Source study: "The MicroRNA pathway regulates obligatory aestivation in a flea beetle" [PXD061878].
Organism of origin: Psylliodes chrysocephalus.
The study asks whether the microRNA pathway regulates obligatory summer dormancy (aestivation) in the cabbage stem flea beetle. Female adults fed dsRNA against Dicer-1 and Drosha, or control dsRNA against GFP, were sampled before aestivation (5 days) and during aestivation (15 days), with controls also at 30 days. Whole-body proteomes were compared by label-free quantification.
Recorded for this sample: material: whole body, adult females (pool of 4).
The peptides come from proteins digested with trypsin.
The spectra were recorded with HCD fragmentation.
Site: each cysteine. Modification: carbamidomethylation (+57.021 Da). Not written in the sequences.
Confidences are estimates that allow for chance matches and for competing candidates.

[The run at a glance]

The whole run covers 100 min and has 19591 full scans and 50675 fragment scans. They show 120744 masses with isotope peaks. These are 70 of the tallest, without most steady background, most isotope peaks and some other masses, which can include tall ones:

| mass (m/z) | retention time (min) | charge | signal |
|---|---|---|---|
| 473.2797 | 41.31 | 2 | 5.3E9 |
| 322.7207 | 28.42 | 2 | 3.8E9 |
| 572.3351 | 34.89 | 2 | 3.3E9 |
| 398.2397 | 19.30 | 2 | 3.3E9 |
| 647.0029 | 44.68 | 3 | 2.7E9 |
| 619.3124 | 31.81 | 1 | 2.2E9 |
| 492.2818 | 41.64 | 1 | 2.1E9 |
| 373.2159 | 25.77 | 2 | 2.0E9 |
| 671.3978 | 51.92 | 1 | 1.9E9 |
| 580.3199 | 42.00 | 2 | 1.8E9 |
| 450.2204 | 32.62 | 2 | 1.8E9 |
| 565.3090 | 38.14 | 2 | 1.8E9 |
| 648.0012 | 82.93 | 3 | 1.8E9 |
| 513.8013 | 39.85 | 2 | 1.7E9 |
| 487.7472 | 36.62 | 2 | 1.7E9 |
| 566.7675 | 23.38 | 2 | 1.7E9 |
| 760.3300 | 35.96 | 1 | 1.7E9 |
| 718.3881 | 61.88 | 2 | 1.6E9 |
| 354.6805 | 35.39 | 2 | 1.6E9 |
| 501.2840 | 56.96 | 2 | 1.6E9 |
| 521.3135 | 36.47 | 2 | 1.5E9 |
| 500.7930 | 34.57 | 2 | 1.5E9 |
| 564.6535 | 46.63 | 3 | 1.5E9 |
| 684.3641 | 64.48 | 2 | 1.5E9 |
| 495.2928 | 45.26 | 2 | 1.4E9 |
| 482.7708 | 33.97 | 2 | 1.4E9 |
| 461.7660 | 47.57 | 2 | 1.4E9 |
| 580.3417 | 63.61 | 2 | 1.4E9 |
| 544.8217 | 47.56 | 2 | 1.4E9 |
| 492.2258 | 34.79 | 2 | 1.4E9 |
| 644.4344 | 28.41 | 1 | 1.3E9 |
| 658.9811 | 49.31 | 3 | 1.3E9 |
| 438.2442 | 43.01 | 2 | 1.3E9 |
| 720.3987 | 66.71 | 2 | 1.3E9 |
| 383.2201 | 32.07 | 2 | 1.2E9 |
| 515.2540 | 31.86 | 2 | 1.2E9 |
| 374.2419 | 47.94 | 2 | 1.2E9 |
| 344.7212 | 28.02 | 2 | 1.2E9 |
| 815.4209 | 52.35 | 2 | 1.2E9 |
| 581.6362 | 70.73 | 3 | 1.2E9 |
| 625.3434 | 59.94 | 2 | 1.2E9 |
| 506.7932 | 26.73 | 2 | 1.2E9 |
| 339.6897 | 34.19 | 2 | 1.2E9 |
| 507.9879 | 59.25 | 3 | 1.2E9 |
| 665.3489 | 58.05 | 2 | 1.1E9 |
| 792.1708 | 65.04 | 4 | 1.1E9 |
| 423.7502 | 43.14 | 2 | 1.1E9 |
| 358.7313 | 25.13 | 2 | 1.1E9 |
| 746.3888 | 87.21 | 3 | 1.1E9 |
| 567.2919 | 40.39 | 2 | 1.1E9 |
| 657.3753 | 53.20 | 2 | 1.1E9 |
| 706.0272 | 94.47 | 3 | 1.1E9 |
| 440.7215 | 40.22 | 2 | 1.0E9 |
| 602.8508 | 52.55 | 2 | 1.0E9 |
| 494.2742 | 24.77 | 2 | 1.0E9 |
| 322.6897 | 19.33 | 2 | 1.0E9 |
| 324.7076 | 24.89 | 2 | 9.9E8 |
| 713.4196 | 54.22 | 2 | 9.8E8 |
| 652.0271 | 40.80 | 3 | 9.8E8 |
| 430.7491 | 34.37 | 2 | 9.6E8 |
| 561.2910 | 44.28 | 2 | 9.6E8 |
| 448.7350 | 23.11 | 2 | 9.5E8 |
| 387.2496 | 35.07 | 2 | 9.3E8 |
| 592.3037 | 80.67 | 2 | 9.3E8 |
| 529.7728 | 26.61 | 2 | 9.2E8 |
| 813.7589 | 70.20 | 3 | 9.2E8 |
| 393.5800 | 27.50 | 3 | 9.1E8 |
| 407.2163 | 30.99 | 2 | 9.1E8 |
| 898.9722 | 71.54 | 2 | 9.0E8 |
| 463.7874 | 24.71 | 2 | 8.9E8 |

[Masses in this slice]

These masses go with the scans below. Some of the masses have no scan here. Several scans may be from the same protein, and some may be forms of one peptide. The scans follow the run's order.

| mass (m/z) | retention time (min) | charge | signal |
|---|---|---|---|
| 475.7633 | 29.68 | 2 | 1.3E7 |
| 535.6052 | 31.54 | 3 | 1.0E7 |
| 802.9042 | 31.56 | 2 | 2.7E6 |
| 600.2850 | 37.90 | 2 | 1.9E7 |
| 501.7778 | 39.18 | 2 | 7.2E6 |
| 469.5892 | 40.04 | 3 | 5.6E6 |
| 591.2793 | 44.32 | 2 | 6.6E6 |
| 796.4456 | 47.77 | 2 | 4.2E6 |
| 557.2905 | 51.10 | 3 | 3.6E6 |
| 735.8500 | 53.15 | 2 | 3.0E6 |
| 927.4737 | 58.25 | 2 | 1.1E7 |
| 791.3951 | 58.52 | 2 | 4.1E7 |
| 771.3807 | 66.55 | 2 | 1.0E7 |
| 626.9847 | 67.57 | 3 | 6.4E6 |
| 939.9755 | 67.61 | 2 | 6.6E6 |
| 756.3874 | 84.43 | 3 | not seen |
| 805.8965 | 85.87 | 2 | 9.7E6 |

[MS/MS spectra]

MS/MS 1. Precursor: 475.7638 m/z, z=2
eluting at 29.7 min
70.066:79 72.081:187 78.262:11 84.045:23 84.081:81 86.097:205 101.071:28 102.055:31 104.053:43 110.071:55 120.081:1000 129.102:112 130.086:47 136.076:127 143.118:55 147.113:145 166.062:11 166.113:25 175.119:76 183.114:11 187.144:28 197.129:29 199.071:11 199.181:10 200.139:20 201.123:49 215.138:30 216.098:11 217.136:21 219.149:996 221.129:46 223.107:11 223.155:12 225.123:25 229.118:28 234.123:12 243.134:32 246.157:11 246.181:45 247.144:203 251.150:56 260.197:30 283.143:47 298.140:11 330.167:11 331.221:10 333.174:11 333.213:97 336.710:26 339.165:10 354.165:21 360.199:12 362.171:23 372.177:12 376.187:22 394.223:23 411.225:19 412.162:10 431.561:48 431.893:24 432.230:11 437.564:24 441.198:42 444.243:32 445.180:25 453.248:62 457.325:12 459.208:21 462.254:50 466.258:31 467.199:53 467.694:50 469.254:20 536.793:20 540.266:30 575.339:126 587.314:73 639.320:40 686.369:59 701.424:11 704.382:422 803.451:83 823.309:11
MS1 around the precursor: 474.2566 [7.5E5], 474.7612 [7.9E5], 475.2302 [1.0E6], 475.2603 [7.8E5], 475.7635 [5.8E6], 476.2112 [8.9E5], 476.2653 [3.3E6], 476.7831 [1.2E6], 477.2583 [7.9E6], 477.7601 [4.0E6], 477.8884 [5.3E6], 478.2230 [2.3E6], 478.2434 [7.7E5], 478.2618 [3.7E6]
Call: FVELESVK 99%
Explained peaks: imm(V) at 72.081, imm(E-H2O) at 84.045, imm(K-NH3) at 84.081, imm(L/I) at 86.097, imm(E) at 102.055, imm(F) at 120.081, y1-H2O at 129.102, y1-NH3 at 130.086, y1 at 147.113, VE-CO internal at 201.123, EL-CO internal at 215.138, a2 at 219.149, EL-H2O internal at 225.123, VE internal at 229.118, EL internal at 243.134, y2 at 246.181, b2 at 247.144, LES internal at 330.167, y3 at 333.213, ELE-H2O internal at 354.165, ELE internal at 372.177, b3 at 376.187, y4-H2O at 444.243, ELES internal at 459.208, y4 at 462.254, y5 at 575.339, y6-H2O at 686.369, y6 at 704.382, y7 at 803.451

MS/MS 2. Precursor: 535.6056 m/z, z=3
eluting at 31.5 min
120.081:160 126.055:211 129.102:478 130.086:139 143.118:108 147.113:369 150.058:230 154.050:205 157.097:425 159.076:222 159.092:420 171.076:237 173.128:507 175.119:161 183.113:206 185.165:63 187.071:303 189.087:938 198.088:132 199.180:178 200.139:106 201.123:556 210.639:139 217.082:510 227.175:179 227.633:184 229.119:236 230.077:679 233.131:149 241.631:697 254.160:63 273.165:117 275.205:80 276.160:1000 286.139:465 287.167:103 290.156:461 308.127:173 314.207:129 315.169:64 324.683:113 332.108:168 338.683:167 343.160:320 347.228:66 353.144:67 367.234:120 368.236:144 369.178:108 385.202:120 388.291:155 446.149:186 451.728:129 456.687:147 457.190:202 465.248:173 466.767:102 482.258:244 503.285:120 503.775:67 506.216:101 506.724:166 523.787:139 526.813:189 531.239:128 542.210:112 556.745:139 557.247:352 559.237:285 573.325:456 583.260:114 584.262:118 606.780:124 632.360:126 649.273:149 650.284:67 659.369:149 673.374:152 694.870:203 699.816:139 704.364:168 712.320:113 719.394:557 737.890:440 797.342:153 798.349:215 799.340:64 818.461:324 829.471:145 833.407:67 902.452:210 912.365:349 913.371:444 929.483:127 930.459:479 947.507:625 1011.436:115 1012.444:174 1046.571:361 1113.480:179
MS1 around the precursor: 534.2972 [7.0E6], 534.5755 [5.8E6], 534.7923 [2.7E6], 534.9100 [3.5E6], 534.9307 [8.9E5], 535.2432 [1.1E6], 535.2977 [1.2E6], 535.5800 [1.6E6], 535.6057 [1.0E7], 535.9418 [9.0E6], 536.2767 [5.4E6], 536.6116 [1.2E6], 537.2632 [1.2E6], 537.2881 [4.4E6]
Call: SEDNIVEVSEDLKK 99%
Explained peaks: y1-H2O at 129.102, y1-NH3 at 130.086, y1 at 147.113, a2 at 189.087, b2 at 217.082, y2 at 275.205, b3 at 332.108, DNI internal at 343.160, y3 at 388.291, b4 at 446.149, y8-H2O 2+ at 465.248, y9 2+ at 523.787, a5 at 531.239, b5-NH3 at 542.210, b5 at 559.237, y5 at 632.360, y12 2+ at 694.870, y6 at 719.394, y7 at 818.461, y8-H2O at 929.483, y8 at 947.507, y9 at 1046.571
Probable second peptide in the scan: MPRPPPPEMPESLK, charge 3, m/z 535.94; its peaks: y3 at 347.228, b3 at 385.202, y5 at 573.325, y6 at 704.364, y7 at 833.407, b8 at 902.452, y8 at 930.459

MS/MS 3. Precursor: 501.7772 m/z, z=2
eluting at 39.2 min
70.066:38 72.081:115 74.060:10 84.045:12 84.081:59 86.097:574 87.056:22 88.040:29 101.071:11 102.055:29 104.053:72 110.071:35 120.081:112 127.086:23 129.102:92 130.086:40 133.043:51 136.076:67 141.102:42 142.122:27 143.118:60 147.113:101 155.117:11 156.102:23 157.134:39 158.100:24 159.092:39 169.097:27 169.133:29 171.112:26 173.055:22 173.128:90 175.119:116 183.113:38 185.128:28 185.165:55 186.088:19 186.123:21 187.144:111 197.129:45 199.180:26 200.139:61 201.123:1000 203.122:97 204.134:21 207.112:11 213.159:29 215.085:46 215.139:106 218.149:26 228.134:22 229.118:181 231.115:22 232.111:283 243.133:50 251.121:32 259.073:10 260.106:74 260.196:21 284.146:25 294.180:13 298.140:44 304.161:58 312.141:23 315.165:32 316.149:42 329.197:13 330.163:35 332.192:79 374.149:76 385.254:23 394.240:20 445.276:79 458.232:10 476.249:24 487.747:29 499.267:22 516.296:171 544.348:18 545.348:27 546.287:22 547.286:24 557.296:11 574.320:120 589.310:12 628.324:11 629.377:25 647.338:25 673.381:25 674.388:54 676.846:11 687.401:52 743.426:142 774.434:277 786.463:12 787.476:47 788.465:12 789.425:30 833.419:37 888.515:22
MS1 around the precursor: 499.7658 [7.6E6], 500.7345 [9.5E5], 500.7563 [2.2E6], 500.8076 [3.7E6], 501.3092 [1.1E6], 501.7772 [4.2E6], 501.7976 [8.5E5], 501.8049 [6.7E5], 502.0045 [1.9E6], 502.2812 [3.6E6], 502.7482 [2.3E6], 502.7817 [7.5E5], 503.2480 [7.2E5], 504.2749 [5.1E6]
Call: DISIELNAK 99%
Explained peaks: imm(E-H2O) at 84.045, imm(K-NH3) at 84.081, imm(L/I) at 86.097, imm(N) at 87.056, a1 at 88.040, imm(E) at 102.055, y1-H2O at 129.102, y1-NH3 at 130.086, y1 at 147.113, NA internal at 186.088, y2-H2O at 200.139, a2 at 201.123, IE-CO internal at 215.139, y2 at 218.149, LN internal at 228.134, b2 at 229.118, IE internal at 243.133, b3-H2O at 298.140, y3-NH3 at 315.165, b3 at 316.149, SIE internal at 330.163, y3 at 332.192, y4 at 445.276, y5-NH3 at 557.296, y5 at 574.320, y6 at 687.401, y7 at 774.434

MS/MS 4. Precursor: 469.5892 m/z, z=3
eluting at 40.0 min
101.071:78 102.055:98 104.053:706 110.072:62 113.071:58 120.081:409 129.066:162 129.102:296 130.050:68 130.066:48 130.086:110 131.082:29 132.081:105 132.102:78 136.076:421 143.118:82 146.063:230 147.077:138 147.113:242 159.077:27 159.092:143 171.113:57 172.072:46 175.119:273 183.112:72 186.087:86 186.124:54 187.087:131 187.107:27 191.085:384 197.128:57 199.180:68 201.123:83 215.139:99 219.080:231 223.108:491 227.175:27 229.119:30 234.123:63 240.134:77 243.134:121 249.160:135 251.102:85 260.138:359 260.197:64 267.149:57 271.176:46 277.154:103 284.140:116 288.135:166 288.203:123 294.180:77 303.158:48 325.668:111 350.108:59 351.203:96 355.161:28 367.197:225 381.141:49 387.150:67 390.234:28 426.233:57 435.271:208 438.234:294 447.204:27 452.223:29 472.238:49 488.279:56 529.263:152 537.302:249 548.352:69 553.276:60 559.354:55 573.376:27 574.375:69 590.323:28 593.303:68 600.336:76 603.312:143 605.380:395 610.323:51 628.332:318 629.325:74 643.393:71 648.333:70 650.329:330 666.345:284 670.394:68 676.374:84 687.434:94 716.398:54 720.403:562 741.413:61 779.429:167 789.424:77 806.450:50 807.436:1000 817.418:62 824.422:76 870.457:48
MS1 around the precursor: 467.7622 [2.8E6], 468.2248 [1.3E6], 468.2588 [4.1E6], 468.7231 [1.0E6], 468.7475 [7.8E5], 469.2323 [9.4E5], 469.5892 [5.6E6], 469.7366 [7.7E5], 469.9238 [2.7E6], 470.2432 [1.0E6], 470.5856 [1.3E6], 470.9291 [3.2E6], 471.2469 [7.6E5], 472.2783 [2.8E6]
Call: KIDDGVLEVSGFK 99%
Explained peaks: imm(E) at 102.055, imm(F) at 120.081, y1-H2O at 129.102, y1-NH3 at 130.086, y1 at 147.113, y2-NH3 at 277.154, y2 at 294.180, y3 at 351.203, DDGV internal at 387.150, y4 at 438.234, b4 at 472.238, b5 at 529.263, y5 at 537.302, a6 at 600.336, b6-H2O at 610.323, b6 at 628.332, y6-H2O at 648.333, y6 at 666.345, b7 at 741.413, y7 at 779.429, b8 at 870.457
Probable second peptide in the scan: MSDGLFLR, charge 2, m/z 469.74; its peaks: y1 at 175.119, b2 at 219.080, y2 at 288.203, y3 at 435.271, y4 at 548.352, y5 at 605.380, y6 at 720.403, y7 at 807.436

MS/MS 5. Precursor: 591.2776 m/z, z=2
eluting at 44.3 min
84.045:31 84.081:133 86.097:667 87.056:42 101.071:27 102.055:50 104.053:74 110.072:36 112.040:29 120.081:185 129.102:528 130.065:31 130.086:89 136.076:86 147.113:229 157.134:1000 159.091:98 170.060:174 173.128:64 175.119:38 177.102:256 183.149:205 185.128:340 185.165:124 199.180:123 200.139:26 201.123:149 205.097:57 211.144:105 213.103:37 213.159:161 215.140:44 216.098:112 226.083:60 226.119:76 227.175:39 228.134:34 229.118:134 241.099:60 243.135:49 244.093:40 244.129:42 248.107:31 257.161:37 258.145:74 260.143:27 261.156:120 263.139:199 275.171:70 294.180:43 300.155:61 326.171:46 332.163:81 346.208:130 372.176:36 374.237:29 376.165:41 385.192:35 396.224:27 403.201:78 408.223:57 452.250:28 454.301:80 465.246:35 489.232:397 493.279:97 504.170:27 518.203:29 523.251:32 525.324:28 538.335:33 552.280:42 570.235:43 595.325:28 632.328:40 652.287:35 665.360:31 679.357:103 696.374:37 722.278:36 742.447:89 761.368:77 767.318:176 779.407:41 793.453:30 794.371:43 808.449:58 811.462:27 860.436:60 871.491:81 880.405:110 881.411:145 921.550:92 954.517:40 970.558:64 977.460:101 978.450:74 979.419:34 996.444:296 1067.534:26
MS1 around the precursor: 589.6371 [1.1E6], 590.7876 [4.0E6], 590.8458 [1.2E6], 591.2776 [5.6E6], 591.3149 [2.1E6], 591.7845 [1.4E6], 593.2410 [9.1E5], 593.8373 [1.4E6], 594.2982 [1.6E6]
Call: GFPLDEDFNK 99%
Explained peaks: imm(E-H2O) at 84.045, imm(K-NH3) at 84.081, imm(L/I) at 86.097, imm(N) at 87.056, imm(E) at 102.055, imm(F) at 120.081, y1-H2O at 129.102, y1-NH3 at 130.086, y1 at 147.113, a2 at 177.102, b2 at 205.097, y2-NH3 at 244.129, y2 at 261.156, PLD internal at 326.171, y3 at 408.223, y8 2+ at 489.232, y4 at 523.251, y6 at 767.318, y7 at 880.405, y8 at 977.460
Probable second peptide in the scan: ALDSDWFAQK, charge 2, m/z 590.79; its peaks: b2 at 185.128, y2 at 275.171, b3 at 300.155, y3 at 346.208, y4 at 493.279, y5 at 679.357, y7 at 881.411, y8 at 996.444

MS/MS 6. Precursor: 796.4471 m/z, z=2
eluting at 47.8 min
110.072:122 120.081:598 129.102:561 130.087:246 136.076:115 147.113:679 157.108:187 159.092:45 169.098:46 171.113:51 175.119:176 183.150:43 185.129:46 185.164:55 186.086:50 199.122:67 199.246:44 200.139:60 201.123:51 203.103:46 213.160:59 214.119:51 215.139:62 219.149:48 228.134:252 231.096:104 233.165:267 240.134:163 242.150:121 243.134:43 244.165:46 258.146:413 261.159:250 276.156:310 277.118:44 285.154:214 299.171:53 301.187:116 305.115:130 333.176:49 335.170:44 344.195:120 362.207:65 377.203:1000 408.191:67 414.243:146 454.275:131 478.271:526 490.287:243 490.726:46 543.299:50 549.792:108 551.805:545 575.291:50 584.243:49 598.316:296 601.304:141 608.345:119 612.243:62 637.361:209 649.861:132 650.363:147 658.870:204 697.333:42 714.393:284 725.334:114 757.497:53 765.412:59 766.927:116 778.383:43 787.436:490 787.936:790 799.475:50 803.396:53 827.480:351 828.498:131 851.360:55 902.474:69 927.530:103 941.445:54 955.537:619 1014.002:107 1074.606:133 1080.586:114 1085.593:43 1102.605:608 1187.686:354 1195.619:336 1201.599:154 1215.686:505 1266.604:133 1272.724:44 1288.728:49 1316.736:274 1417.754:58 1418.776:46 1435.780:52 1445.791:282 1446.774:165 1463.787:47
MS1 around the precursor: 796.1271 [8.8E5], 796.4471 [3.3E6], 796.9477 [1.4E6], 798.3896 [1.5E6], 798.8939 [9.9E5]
Call: RPLSPYLQFITEK 99%
Explained peaks: imm(F) at 120.081, y1-H2O at 129.102, y1-NH3 at 130.087, imm(Y) at 136.076, y1 at 147.113, LS internal at 201.123, TE-CO internal at 203.103, IT internal at 215.139, TE internal at 231.096, FI-CO internal at 233.165, LQ internal at 242.150, y2-H2O at 258.146, FI internal at 261.159, y2 at 276.156, FIT-H2O internal at 344.195, FIT internal at 362.207, y3 at 377.203, b7 2+ at 414.243, b4 at 454.275, b8 2+ at 478.271, y4 at 490.287, b9 2+ at 551.805, b10 2+ at 608.345, y5 at 637.361, b11-H2O 2+ at 649.861, b11-NH3 2+ at 650.363, b11 2+ at 658.870, b6 at 714.393, y6 at 765.412, p-H2O 2+ at 787.436, p-NH3 2+ at 787.936, b7 at 827.480, b8 at 955.537, a9 at 1074.606, b9 at 1102.605, a10 at 1187.686, b10 at 1215.686, b11 at 1316.736, y12 at 1435.780, b12 at 1445.791

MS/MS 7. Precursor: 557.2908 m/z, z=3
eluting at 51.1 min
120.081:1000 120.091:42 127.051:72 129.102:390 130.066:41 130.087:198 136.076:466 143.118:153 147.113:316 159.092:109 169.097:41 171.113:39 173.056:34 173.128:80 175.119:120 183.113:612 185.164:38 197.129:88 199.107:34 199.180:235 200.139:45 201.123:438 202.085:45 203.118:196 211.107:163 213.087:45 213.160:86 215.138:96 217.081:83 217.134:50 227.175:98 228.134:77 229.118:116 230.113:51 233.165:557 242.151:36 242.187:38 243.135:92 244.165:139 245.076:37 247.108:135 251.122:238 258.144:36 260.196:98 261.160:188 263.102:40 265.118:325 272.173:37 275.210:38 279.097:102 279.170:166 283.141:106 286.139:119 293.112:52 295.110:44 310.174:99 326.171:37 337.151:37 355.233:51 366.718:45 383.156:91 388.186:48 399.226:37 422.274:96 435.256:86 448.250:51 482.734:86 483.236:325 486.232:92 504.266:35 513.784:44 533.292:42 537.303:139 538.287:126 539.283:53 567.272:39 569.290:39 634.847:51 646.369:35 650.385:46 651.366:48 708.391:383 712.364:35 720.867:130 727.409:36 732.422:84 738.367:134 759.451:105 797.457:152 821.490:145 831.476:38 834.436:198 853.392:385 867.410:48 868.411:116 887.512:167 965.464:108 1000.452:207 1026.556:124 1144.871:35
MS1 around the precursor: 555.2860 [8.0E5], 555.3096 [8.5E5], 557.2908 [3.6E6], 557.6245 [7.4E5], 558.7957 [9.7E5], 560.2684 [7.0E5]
Call: EVGDLETQFIDFKK at M+1 99%
Explained peaks: imm(F) at 120.081, y1-H2O at 129.102, y1-NH3 at 130.087, y1 at 147.113, a2 at 201.123, b2-H2O at 211.107, b2 at 229.118, a3 at 258.144, y2 at 275.210, b3 at 286.139, b4-H2O at 383.156, y6 2+ at 399.226, y3 at 422.274, y8 2+ at 513.784, y4 at 537.303, y10 2+ at 634.847, y5 at 650.385, y12-NH3 2+ at 712.364, y12 2+ at 720.867, y6 at 797.457, y8 at 1026.556

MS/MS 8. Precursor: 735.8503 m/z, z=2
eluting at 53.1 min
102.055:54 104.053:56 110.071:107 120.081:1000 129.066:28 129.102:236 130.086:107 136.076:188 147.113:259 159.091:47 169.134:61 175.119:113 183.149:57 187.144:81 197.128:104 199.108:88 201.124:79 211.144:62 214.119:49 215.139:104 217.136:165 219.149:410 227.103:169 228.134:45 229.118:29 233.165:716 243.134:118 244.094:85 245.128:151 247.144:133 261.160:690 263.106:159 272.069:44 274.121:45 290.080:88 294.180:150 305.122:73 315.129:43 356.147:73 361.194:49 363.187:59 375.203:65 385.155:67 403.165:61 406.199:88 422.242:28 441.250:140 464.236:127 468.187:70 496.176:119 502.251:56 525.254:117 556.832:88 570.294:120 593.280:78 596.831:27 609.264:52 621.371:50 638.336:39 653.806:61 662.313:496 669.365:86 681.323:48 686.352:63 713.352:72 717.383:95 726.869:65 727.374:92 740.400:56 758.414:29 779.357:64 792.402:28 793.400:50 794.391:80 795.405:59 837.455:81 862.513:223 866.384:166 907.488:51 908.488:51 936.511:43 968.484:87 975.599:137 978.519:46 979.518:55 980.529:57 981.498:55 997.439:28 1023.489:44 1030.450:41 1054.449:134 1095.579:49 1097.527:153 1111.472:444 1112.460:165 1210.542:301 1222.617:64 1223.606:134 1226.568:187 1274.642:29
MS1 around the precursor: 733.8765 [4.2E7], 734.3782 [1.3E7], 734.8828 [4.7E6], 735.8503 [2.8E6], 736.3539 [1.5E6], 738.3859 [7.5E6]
Call: FPEENNAVEFFK 99%
Explained peaks: imm(E) at 102.055, imm(F) at 120.081, y1-H2O at 129.102, y1-NH3 at 130.086, y1 at 147.113, a2 at 217.136, b2 at 245.128, y2 at 294.180, PEE internal at 356.147, y3 at 441.250, y4 at 570.294, y11-NH3 2+ at 653.806, y11 2+ at 662.313, y5 at 669.365, y6 at 740.400, y8 at 968.484, b9 at 1030.450, y9 at 1097.527, y10 at 1226.568

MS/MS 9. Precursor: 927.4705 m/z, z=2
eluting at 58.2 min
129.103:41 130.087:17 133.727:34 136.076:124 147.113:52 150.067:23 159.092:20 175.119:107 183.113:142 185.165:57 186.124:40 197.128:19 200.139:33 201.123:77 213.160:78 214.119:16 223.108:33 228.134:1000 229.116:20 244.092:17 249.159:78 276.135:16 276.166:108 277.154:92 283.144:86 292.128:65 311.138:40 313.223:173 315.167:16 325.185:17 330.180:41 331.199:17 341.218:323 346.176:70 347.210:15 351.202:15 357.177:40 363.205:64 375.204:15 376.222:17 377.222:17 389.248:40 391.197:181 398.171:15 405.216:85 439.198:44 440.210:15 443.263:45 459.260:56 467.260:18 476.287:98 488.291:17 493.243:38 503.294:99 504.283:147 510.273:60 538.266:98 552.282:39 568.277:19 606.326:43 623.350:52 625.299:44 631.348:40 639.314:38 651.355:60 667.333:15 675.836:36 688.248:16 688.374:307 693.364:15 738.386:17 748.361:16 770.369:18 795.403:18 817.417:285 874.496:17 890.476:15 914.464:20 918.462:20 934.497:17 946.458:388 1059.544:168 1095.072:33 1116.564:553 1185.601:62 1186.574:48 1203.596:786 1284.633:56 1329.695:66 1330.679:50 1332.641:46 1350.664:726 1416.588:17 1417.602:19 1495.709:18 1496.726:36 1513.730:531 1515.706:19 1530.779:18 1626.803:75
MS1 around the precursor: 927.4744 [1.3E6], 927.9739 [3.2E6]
Call: GAVIYFSGLEEGQNLTR 99%
Explained peaks: imm(Y) at 136.076, y1 at 175.119, VI-CO internal at 185.165, a3 at 200.139, VI internal at 213.160, b3 at 228.134, IY-CO internal at 249.159, y2 at 276.166, IY internal at 277.154, YF-CO internal at 283.144, FSG internal at 292.128, YF internal at 311.138, a4 at 313.223, b4 at 341.218, VIY internal at 376.222, y3 at 389.248, YFS internal at 398.171, FSGL internal at 405.216, a5 at 476.287, y4 at 503.294, b5 at 504.283, y5 at 631.348, b6 at 651.355, y12 2+ at 675.836, y6 at 688.374, b7 at 738.386, y13-H2O 2+ at 748.361, b8 at 795.403, y7 at 817.417, b9-H2O at 890.476, p-H2O 2+ at 918.462, y8 at 946.458, y9 at 1059.544, y10 at 1116.564, y11-NH3 at 1186.574, y11 at 1203.596, y12 at 1350.664, y13-H2O at 1495.709, y13 at 1513.730, y14 at 1626.803

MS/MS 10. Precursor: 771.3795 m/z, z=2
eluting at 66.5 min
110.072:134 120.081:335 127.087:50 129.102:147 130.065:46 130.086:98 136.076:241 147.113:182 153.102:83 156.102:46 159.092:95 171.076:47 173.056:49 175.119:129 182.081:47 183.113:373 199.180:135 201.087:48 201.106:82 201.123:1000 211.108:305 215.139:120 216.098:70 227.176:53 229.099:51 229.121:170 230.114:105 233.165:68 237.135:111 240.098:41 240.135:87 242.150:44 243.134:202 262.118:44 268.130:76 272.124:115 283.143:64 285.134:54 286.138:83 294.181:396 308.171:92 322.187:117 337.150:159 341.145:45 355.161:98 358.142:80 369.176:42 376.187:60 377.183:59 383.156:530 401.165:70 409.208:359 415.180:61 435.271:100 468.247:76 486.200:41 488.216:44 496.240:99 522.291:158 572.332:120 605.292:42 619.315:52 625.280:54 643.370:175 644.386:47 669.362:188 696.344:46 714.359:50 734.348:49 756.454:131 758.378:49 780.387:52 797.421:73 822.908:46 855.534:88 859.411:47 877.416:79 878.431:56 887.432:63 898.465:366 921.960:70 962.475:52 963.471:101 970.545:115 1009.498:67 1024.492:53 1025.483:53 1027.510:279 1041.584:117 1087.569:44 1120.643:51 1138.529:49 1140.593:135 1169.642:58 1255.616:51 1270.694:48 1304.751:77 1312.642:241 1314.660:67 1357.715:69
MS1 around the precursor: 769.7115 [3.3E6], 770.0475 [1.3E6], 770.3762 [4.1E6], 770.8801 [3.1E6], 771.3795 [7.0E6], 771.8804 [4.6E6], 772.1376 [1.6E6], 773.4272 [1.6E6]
Call: EVGDLETQFIDFK at M+1 99%
Explained peaks: imm(F) at 120.081, y1-H2O at 129.102, y1-NH3 at 130.086, y1 at 147.113, GD internal at 173.056, a2 at 201.123, b2-H2O at 211.108, LE-CO internal at 215.139, b2 at 229.121, TQ internal at 230.114, LE internal at 243.134, b3-H2O at 268.130, VGD internal at 272.124, b3 at 286.138, y2 at 294.181, FID internal at 376.187, TQF internal at 377.183, b4-H2O at 383.156, b4 at 401.165, y3 at 409.208, GDLE internal at 415.180, b5-H2O at 496.240, y4 at 522.291, y10-H2O 2+ at 619.315, b6-H2O at 625.280, y5 at 669.362, y6-NH3 at 780.387, y6 at 797.421, y7 at 898.465, y8-H2O at 1009.498, y8 at 1027.510, y9 at 1140.593, y10 at 1255.616, y11 at 1312.642

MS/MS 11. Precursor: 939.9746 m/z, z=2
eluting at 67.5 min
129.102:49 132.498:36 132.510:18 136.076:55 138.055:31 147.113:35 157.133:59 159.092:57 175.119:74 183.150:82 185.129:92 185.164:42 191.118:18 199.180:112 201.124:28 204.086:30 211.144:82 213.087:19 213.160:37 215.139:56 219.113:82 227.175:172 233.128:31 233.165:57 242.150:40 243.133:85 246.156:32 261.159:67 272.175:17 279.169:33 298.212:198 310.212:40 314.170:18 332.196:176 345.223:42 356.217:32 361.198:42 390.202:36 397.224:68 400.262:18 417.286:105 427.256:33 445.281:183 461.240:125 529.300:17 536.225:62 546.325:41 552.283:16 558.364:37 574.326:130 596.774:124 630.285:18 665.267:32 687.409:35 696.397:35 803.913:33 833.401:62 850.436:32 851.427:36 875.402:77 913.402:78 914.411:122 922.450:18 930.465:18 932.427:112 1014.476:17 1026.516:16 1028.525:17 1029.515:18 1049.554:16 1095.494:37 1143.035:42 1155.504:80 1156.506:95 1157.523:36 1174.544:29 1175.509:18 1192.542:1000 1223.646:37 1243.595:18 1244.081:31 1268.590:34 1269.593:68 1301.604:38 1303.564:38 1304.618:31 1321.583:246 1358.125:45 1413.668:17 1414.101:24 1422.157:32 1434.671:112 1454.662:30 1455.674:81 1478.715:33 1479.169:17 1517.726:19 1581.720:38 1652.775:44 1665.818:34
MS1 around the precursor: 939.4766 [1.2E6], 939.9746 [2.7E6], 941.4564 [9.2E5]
Call: IIAFLEPYGPIESCNR 99%
Explained peaks: imm(Y) at 136.076, IA-CO internal at 157.133, y1 at 175.119, PI-CO internal at 183.150, IA internal at 185.129, AF-CO internal at 191.118, a2 at 199.180, PI internal at 211.144, LE-CO internal at 215.139, AF internal at 219.113, b2 at 227.175, FL-CO internal at 233.165, LE internal at 243.133, FL internal at 261.159, b3 at 298.212, IAF internal at 332.196, FLE internal at 390.202, a4 at 417.286, b4 at 445.281, AFLE internal at 461.240, y4 at 536.225, b5 at 558.364, y10 2+ at 596.774, y5 at 665.267, b6 at 687.409, y7 at 875.402, y8-H2O at 914.411, y8 at 932.427, y9 at 1095.494, y10-NH3 at 1175.509, y10 at 1192.542, y11-H2O at 1303.564, y11 at 1321.583, y12 at 1434.671, y14 at 1652.775
Probable second peptide in the scan: VLPIWINQPADYYER, charge 2, m/z 938.98; its peaks: b2 at 213.160, b3 at 310.212, y4 at 630.285, y7 at 913.402, y9 at 1155.504, y10 at 1268.590, y11 at 1454.662

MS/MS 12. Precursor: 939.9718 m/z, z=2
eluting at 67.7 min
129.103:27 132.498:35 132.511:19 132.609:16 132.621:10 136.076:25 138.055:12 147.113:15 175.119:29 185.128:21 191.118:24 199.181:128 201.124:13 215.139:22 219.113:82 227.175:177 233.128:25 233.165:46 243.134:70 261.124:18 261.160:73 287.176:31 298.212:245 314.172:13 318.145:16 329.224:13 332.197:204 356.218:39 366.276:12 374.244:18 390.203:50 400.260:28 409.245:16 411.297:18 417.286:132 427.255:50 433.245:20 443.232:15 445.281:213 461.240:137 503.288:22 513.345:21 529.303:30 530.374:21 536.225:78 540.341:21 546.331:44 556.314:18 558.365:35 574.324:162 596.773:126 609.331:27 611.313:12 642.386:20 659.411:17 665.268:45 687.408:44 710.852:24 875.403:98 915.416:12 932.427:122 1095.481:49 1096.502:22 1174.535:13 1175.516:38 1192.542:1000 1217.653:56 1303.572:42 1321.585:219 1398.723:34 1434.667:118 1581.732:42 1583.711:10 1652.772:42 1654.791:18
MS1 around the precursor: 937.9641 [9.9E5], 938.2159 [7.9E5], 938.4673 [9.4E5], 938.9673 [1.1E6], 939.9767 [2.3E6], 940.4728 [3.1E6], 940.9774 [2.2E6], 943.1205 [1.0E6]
The same precursor as scan 11 and at about the same time. Recurring here: that scan's y7, y8, y9, y10, y10 2+, y11, y12 and y14.
Call: IIAFLEPYGPIESCNR 99%
Explained peaks: imm(Y) at 136.076, y1 at 175.119, IA internal at 185.128, AF-CO internal at 191.118, a2 at 199.181, LE-CO internal at 215.139, AF internal at 219.113, b2 at 227.175, PY-CO internal at 233.128, FL-CO internal at 233.165, LE internal at 243.134, PY internal at 261.124, FL internal at 261.160, b3 at 298.212, PYG internal at 318.145, IAF internal at 332.197, FLE internal at 390.203, a4 at 417.286, b4 at 445.281, AFLE internal at 461.240, a5 at 530.374, y4 at 536.225, b5 at 558.365, y10 2+ at 596.773, a6 at 659.411, y5 at 665.268, b6 at 687.408, y7 at 875.403, y8 at 932.427, y9 at 1095.481, y10-H2O at 1174.535, y10-NH3 at 1175.516, y10 at 1192.542, y11-H2O at 1303.572, y11 at 1321.585, y12 at 1434.667, y13 at 1581.732, y14 at 1652.772

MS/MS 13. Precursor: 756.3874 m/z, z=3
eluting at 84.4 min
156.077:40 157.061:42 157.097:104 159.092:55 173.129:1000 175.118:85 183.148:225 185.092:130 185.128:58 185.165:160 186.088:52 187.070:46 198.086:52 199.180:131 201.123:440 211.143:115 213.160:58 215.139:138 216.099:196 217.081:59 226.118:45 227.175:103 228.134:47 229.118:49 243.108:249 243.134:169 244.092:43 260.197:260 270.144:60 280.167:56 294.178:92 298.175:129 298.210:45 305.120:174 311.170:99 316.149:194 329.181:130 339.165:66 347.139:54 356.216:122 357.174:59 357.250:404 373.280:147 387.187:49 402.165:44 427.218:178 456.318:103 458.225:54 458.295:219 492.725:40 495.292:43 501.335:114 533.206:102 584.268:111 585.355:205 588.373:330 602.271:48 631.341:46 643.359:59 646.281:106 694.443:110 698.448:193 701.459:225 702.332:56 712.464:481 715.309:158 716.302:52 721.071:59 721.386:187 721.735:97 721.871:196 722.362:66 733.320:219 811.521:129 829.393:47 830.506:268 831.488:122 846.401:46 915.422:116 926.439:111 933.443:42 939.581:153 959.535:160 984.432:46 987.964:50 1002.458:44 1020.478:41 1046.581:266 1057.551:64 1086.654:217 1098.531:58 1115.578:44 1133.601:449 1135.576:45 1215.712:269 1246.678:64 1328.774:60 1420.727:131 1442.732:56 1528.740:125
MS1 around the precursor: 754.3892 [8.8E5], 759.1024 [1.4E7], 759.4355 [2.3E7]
Call: SIDASQMISSISSEELSQLLK at M+1 99%
Explained peaks: a2 at 173.129, b2 at 201.123, y2 at 260.197, LSQ-H2O internal at 311.170, b3 at 316.149, LSQ internal at 329.181, SQM internal at 347.139, y3 at 373.280, b4 at 387.187, DASQ internal at 402.165, ELSQ internal at 458.225, y4 at 501.335, b6-H2O at 584.268, y5 at 588.373, b6 at 602.271, y6 at 701.459, b7-H2O at 715.309, b7-NH3 at 716.302, b7 at 733.320, y7 at 830.506, b8 at 846.401, b9-H2O at 915.422, b9 at 933.443, y8 at 959.535, b10-H2O at 1002.458, b10 at 1020.478, y9 at 1046.581, y10-H2O at 1115.578, y10 at 1133.601, y11 at 1246.678, y13 at 1420.727

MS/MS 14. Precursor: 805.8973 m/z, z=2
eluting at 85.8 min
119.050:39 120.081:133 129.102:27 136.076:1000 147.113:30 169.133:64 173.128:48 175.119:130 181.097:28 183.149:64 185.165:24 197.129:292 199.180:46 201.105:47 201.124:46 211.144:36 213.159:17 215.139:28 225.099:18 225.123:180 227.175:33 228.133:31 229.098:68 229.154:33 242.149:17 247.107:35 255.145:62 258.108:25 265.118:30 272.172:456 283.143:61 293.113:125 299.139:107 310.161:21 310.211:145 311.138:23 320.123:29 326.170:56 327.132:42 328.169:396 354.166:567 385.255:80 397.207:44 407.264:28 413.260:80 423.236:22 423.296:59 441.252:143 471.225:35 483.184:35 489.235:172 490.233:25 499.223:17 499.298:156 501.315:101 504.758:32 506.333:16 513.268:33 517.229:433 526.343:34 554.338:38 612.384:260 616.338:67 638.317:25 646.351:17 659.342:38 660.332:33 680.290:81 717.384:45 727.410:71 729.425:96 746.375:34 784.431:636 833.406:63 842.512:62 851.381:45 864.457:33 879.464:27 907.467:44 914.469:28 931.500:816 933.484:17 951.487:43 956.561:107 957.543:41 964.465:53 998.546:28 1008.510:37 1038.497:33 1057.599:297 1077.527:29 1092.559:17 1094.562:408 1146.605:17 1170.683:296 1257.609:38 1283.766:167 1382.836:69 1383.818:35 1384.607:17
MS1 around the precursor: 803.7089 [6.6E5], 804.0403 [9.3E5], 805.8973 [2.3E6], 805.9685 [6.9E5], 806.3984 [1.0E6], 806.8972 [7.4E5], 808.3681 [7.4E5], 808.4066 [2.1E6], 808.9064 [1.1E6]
Call: [Gln->pyro-Glu]-QIEYYFGDINLPR 99%
Explained peaks: imm(F) at 120.081, imm(Y) at 136.076, y1 at 175.119, LP-CO internal at 183.149, a2 at 197.129, LP internal at 211.144, b2 at 225.123, IN internal at 228.133, y2-NH3 at 255.145, EY-CO internal at 265.118, y2 at 272.172, YF-CO internal at 283.143, EY internal at 293.113, YY-CO internal at 299.139, YF internal at 311.138, FGD internal at 320.123, a3 at 326.170, YY internal at 327.132, b3 at 354.166, y3 at 385.255, YFGD internal at 483.184, a4 at 489.235, b4-H2O at 499.223, y4 at 499.298, b4 at 517.229, y5 at 612.384, b5 at 680.290, y6 at 727.410, y7 at 784.431, y8-NH3 at 914.469, y8 at 931.500, y9-NH3 at 1077.527, y9 at 1094.562
Probable second peptide in the scan: MPVILTNLIDNLVR, charge 2, m/z 805.97; its peaks: b2 at 229.098, b3 at 328.169, b4 at 441.252, y4 at 501.315, b5 at 554.338, y5 at 616.338, y6 at 729.425, y7 at 842.512, y9 at 1057.599, y10 at 1170.683, y11 at 1283.766, y12 at 1382.836

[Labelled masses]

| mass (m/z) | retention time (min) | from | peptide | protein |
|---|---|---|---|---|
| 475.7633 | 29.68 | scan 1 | FVELESVK | La protein (A0A9P0GGI2) |
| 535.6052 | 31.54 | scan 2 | SEDNIVEVSEDLKK | La protein (A0A9P0GGI2) |
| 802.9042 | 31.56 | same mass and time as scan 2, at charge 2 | SEDNIVEVSEDLKK | La protein (A0A9P0GGI2) |
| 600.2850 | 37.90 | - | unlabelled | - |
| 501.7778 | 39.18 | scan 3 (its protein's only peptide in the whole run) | DISIELNAK | Protoporphyrinogen oxidase (A0A9P0G7D4) (rests on one peptide) |
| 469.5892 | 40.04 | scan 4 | KIDDGVLEVSGFK | La protein (A0A9P0GGI2) |
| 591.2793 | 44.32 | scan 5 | GFPLDEDFNK | La protein (A0A9P0GGI2) |
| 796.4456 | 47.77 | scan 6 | RPLSPYLQFITEK | HMG box domain-containing protein (A0A9P0GE99) |
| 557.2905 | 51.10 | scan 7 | EVGDLETQFIDFKK at M+1 | La protein (A0A9P0GGI2) |
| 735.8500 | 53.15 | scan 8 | FPEENNAVEFFK | La protein (A0A9P0GGI2) |
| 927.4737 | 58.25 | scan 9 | GAVIYFSGLEEGQNLTR | La protein (A0A9P0GGI2) |
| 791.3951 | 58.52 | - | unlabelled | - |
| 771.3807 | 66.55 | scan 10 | EVGDLETQFIDFK at M+1 | La protein (A0A9P0GGI2) |
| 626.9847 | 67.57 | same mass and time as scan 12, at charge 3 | IIAFLEPYGPIESCNR | La protein (A0A9P0GGI2) |
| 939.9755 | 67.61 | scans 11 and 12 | IIAFLEPYGPIESCNR | La protein (A0A9P0GGI2) |
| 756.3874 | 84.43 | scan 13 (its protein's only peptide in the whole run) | SIDASQMISSISSEELSQLLK at M+1 | Protoporphyrinogen oxidase (A0A9P0G7D4) (rests on one peptide) |
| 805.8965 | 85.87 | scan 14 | [Gln->pyro-Glu]-QIEYYFGDINLPR | La protein (A0A9P0GGI2) |

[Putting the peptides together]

- Scans 1, 2, 4, 5, 7, 8, 9, 10, 11, 12 and 14: 10 peptides of La protein (PSYICH_LOCUS9032, A0A9P0GGI2). These scans cover residues 12-24, 67-80, 109-134, 159-166, 218-234, 243-256 and 265-289 of its 344 residues.
- Scans 3 and 13: 2 peptides of Protoporphyrinogen oxidase (PSYICH_LOCUS526, A0A9P0G7D4). These scans cover residues 248-256 and 276-296 of its 465 residues.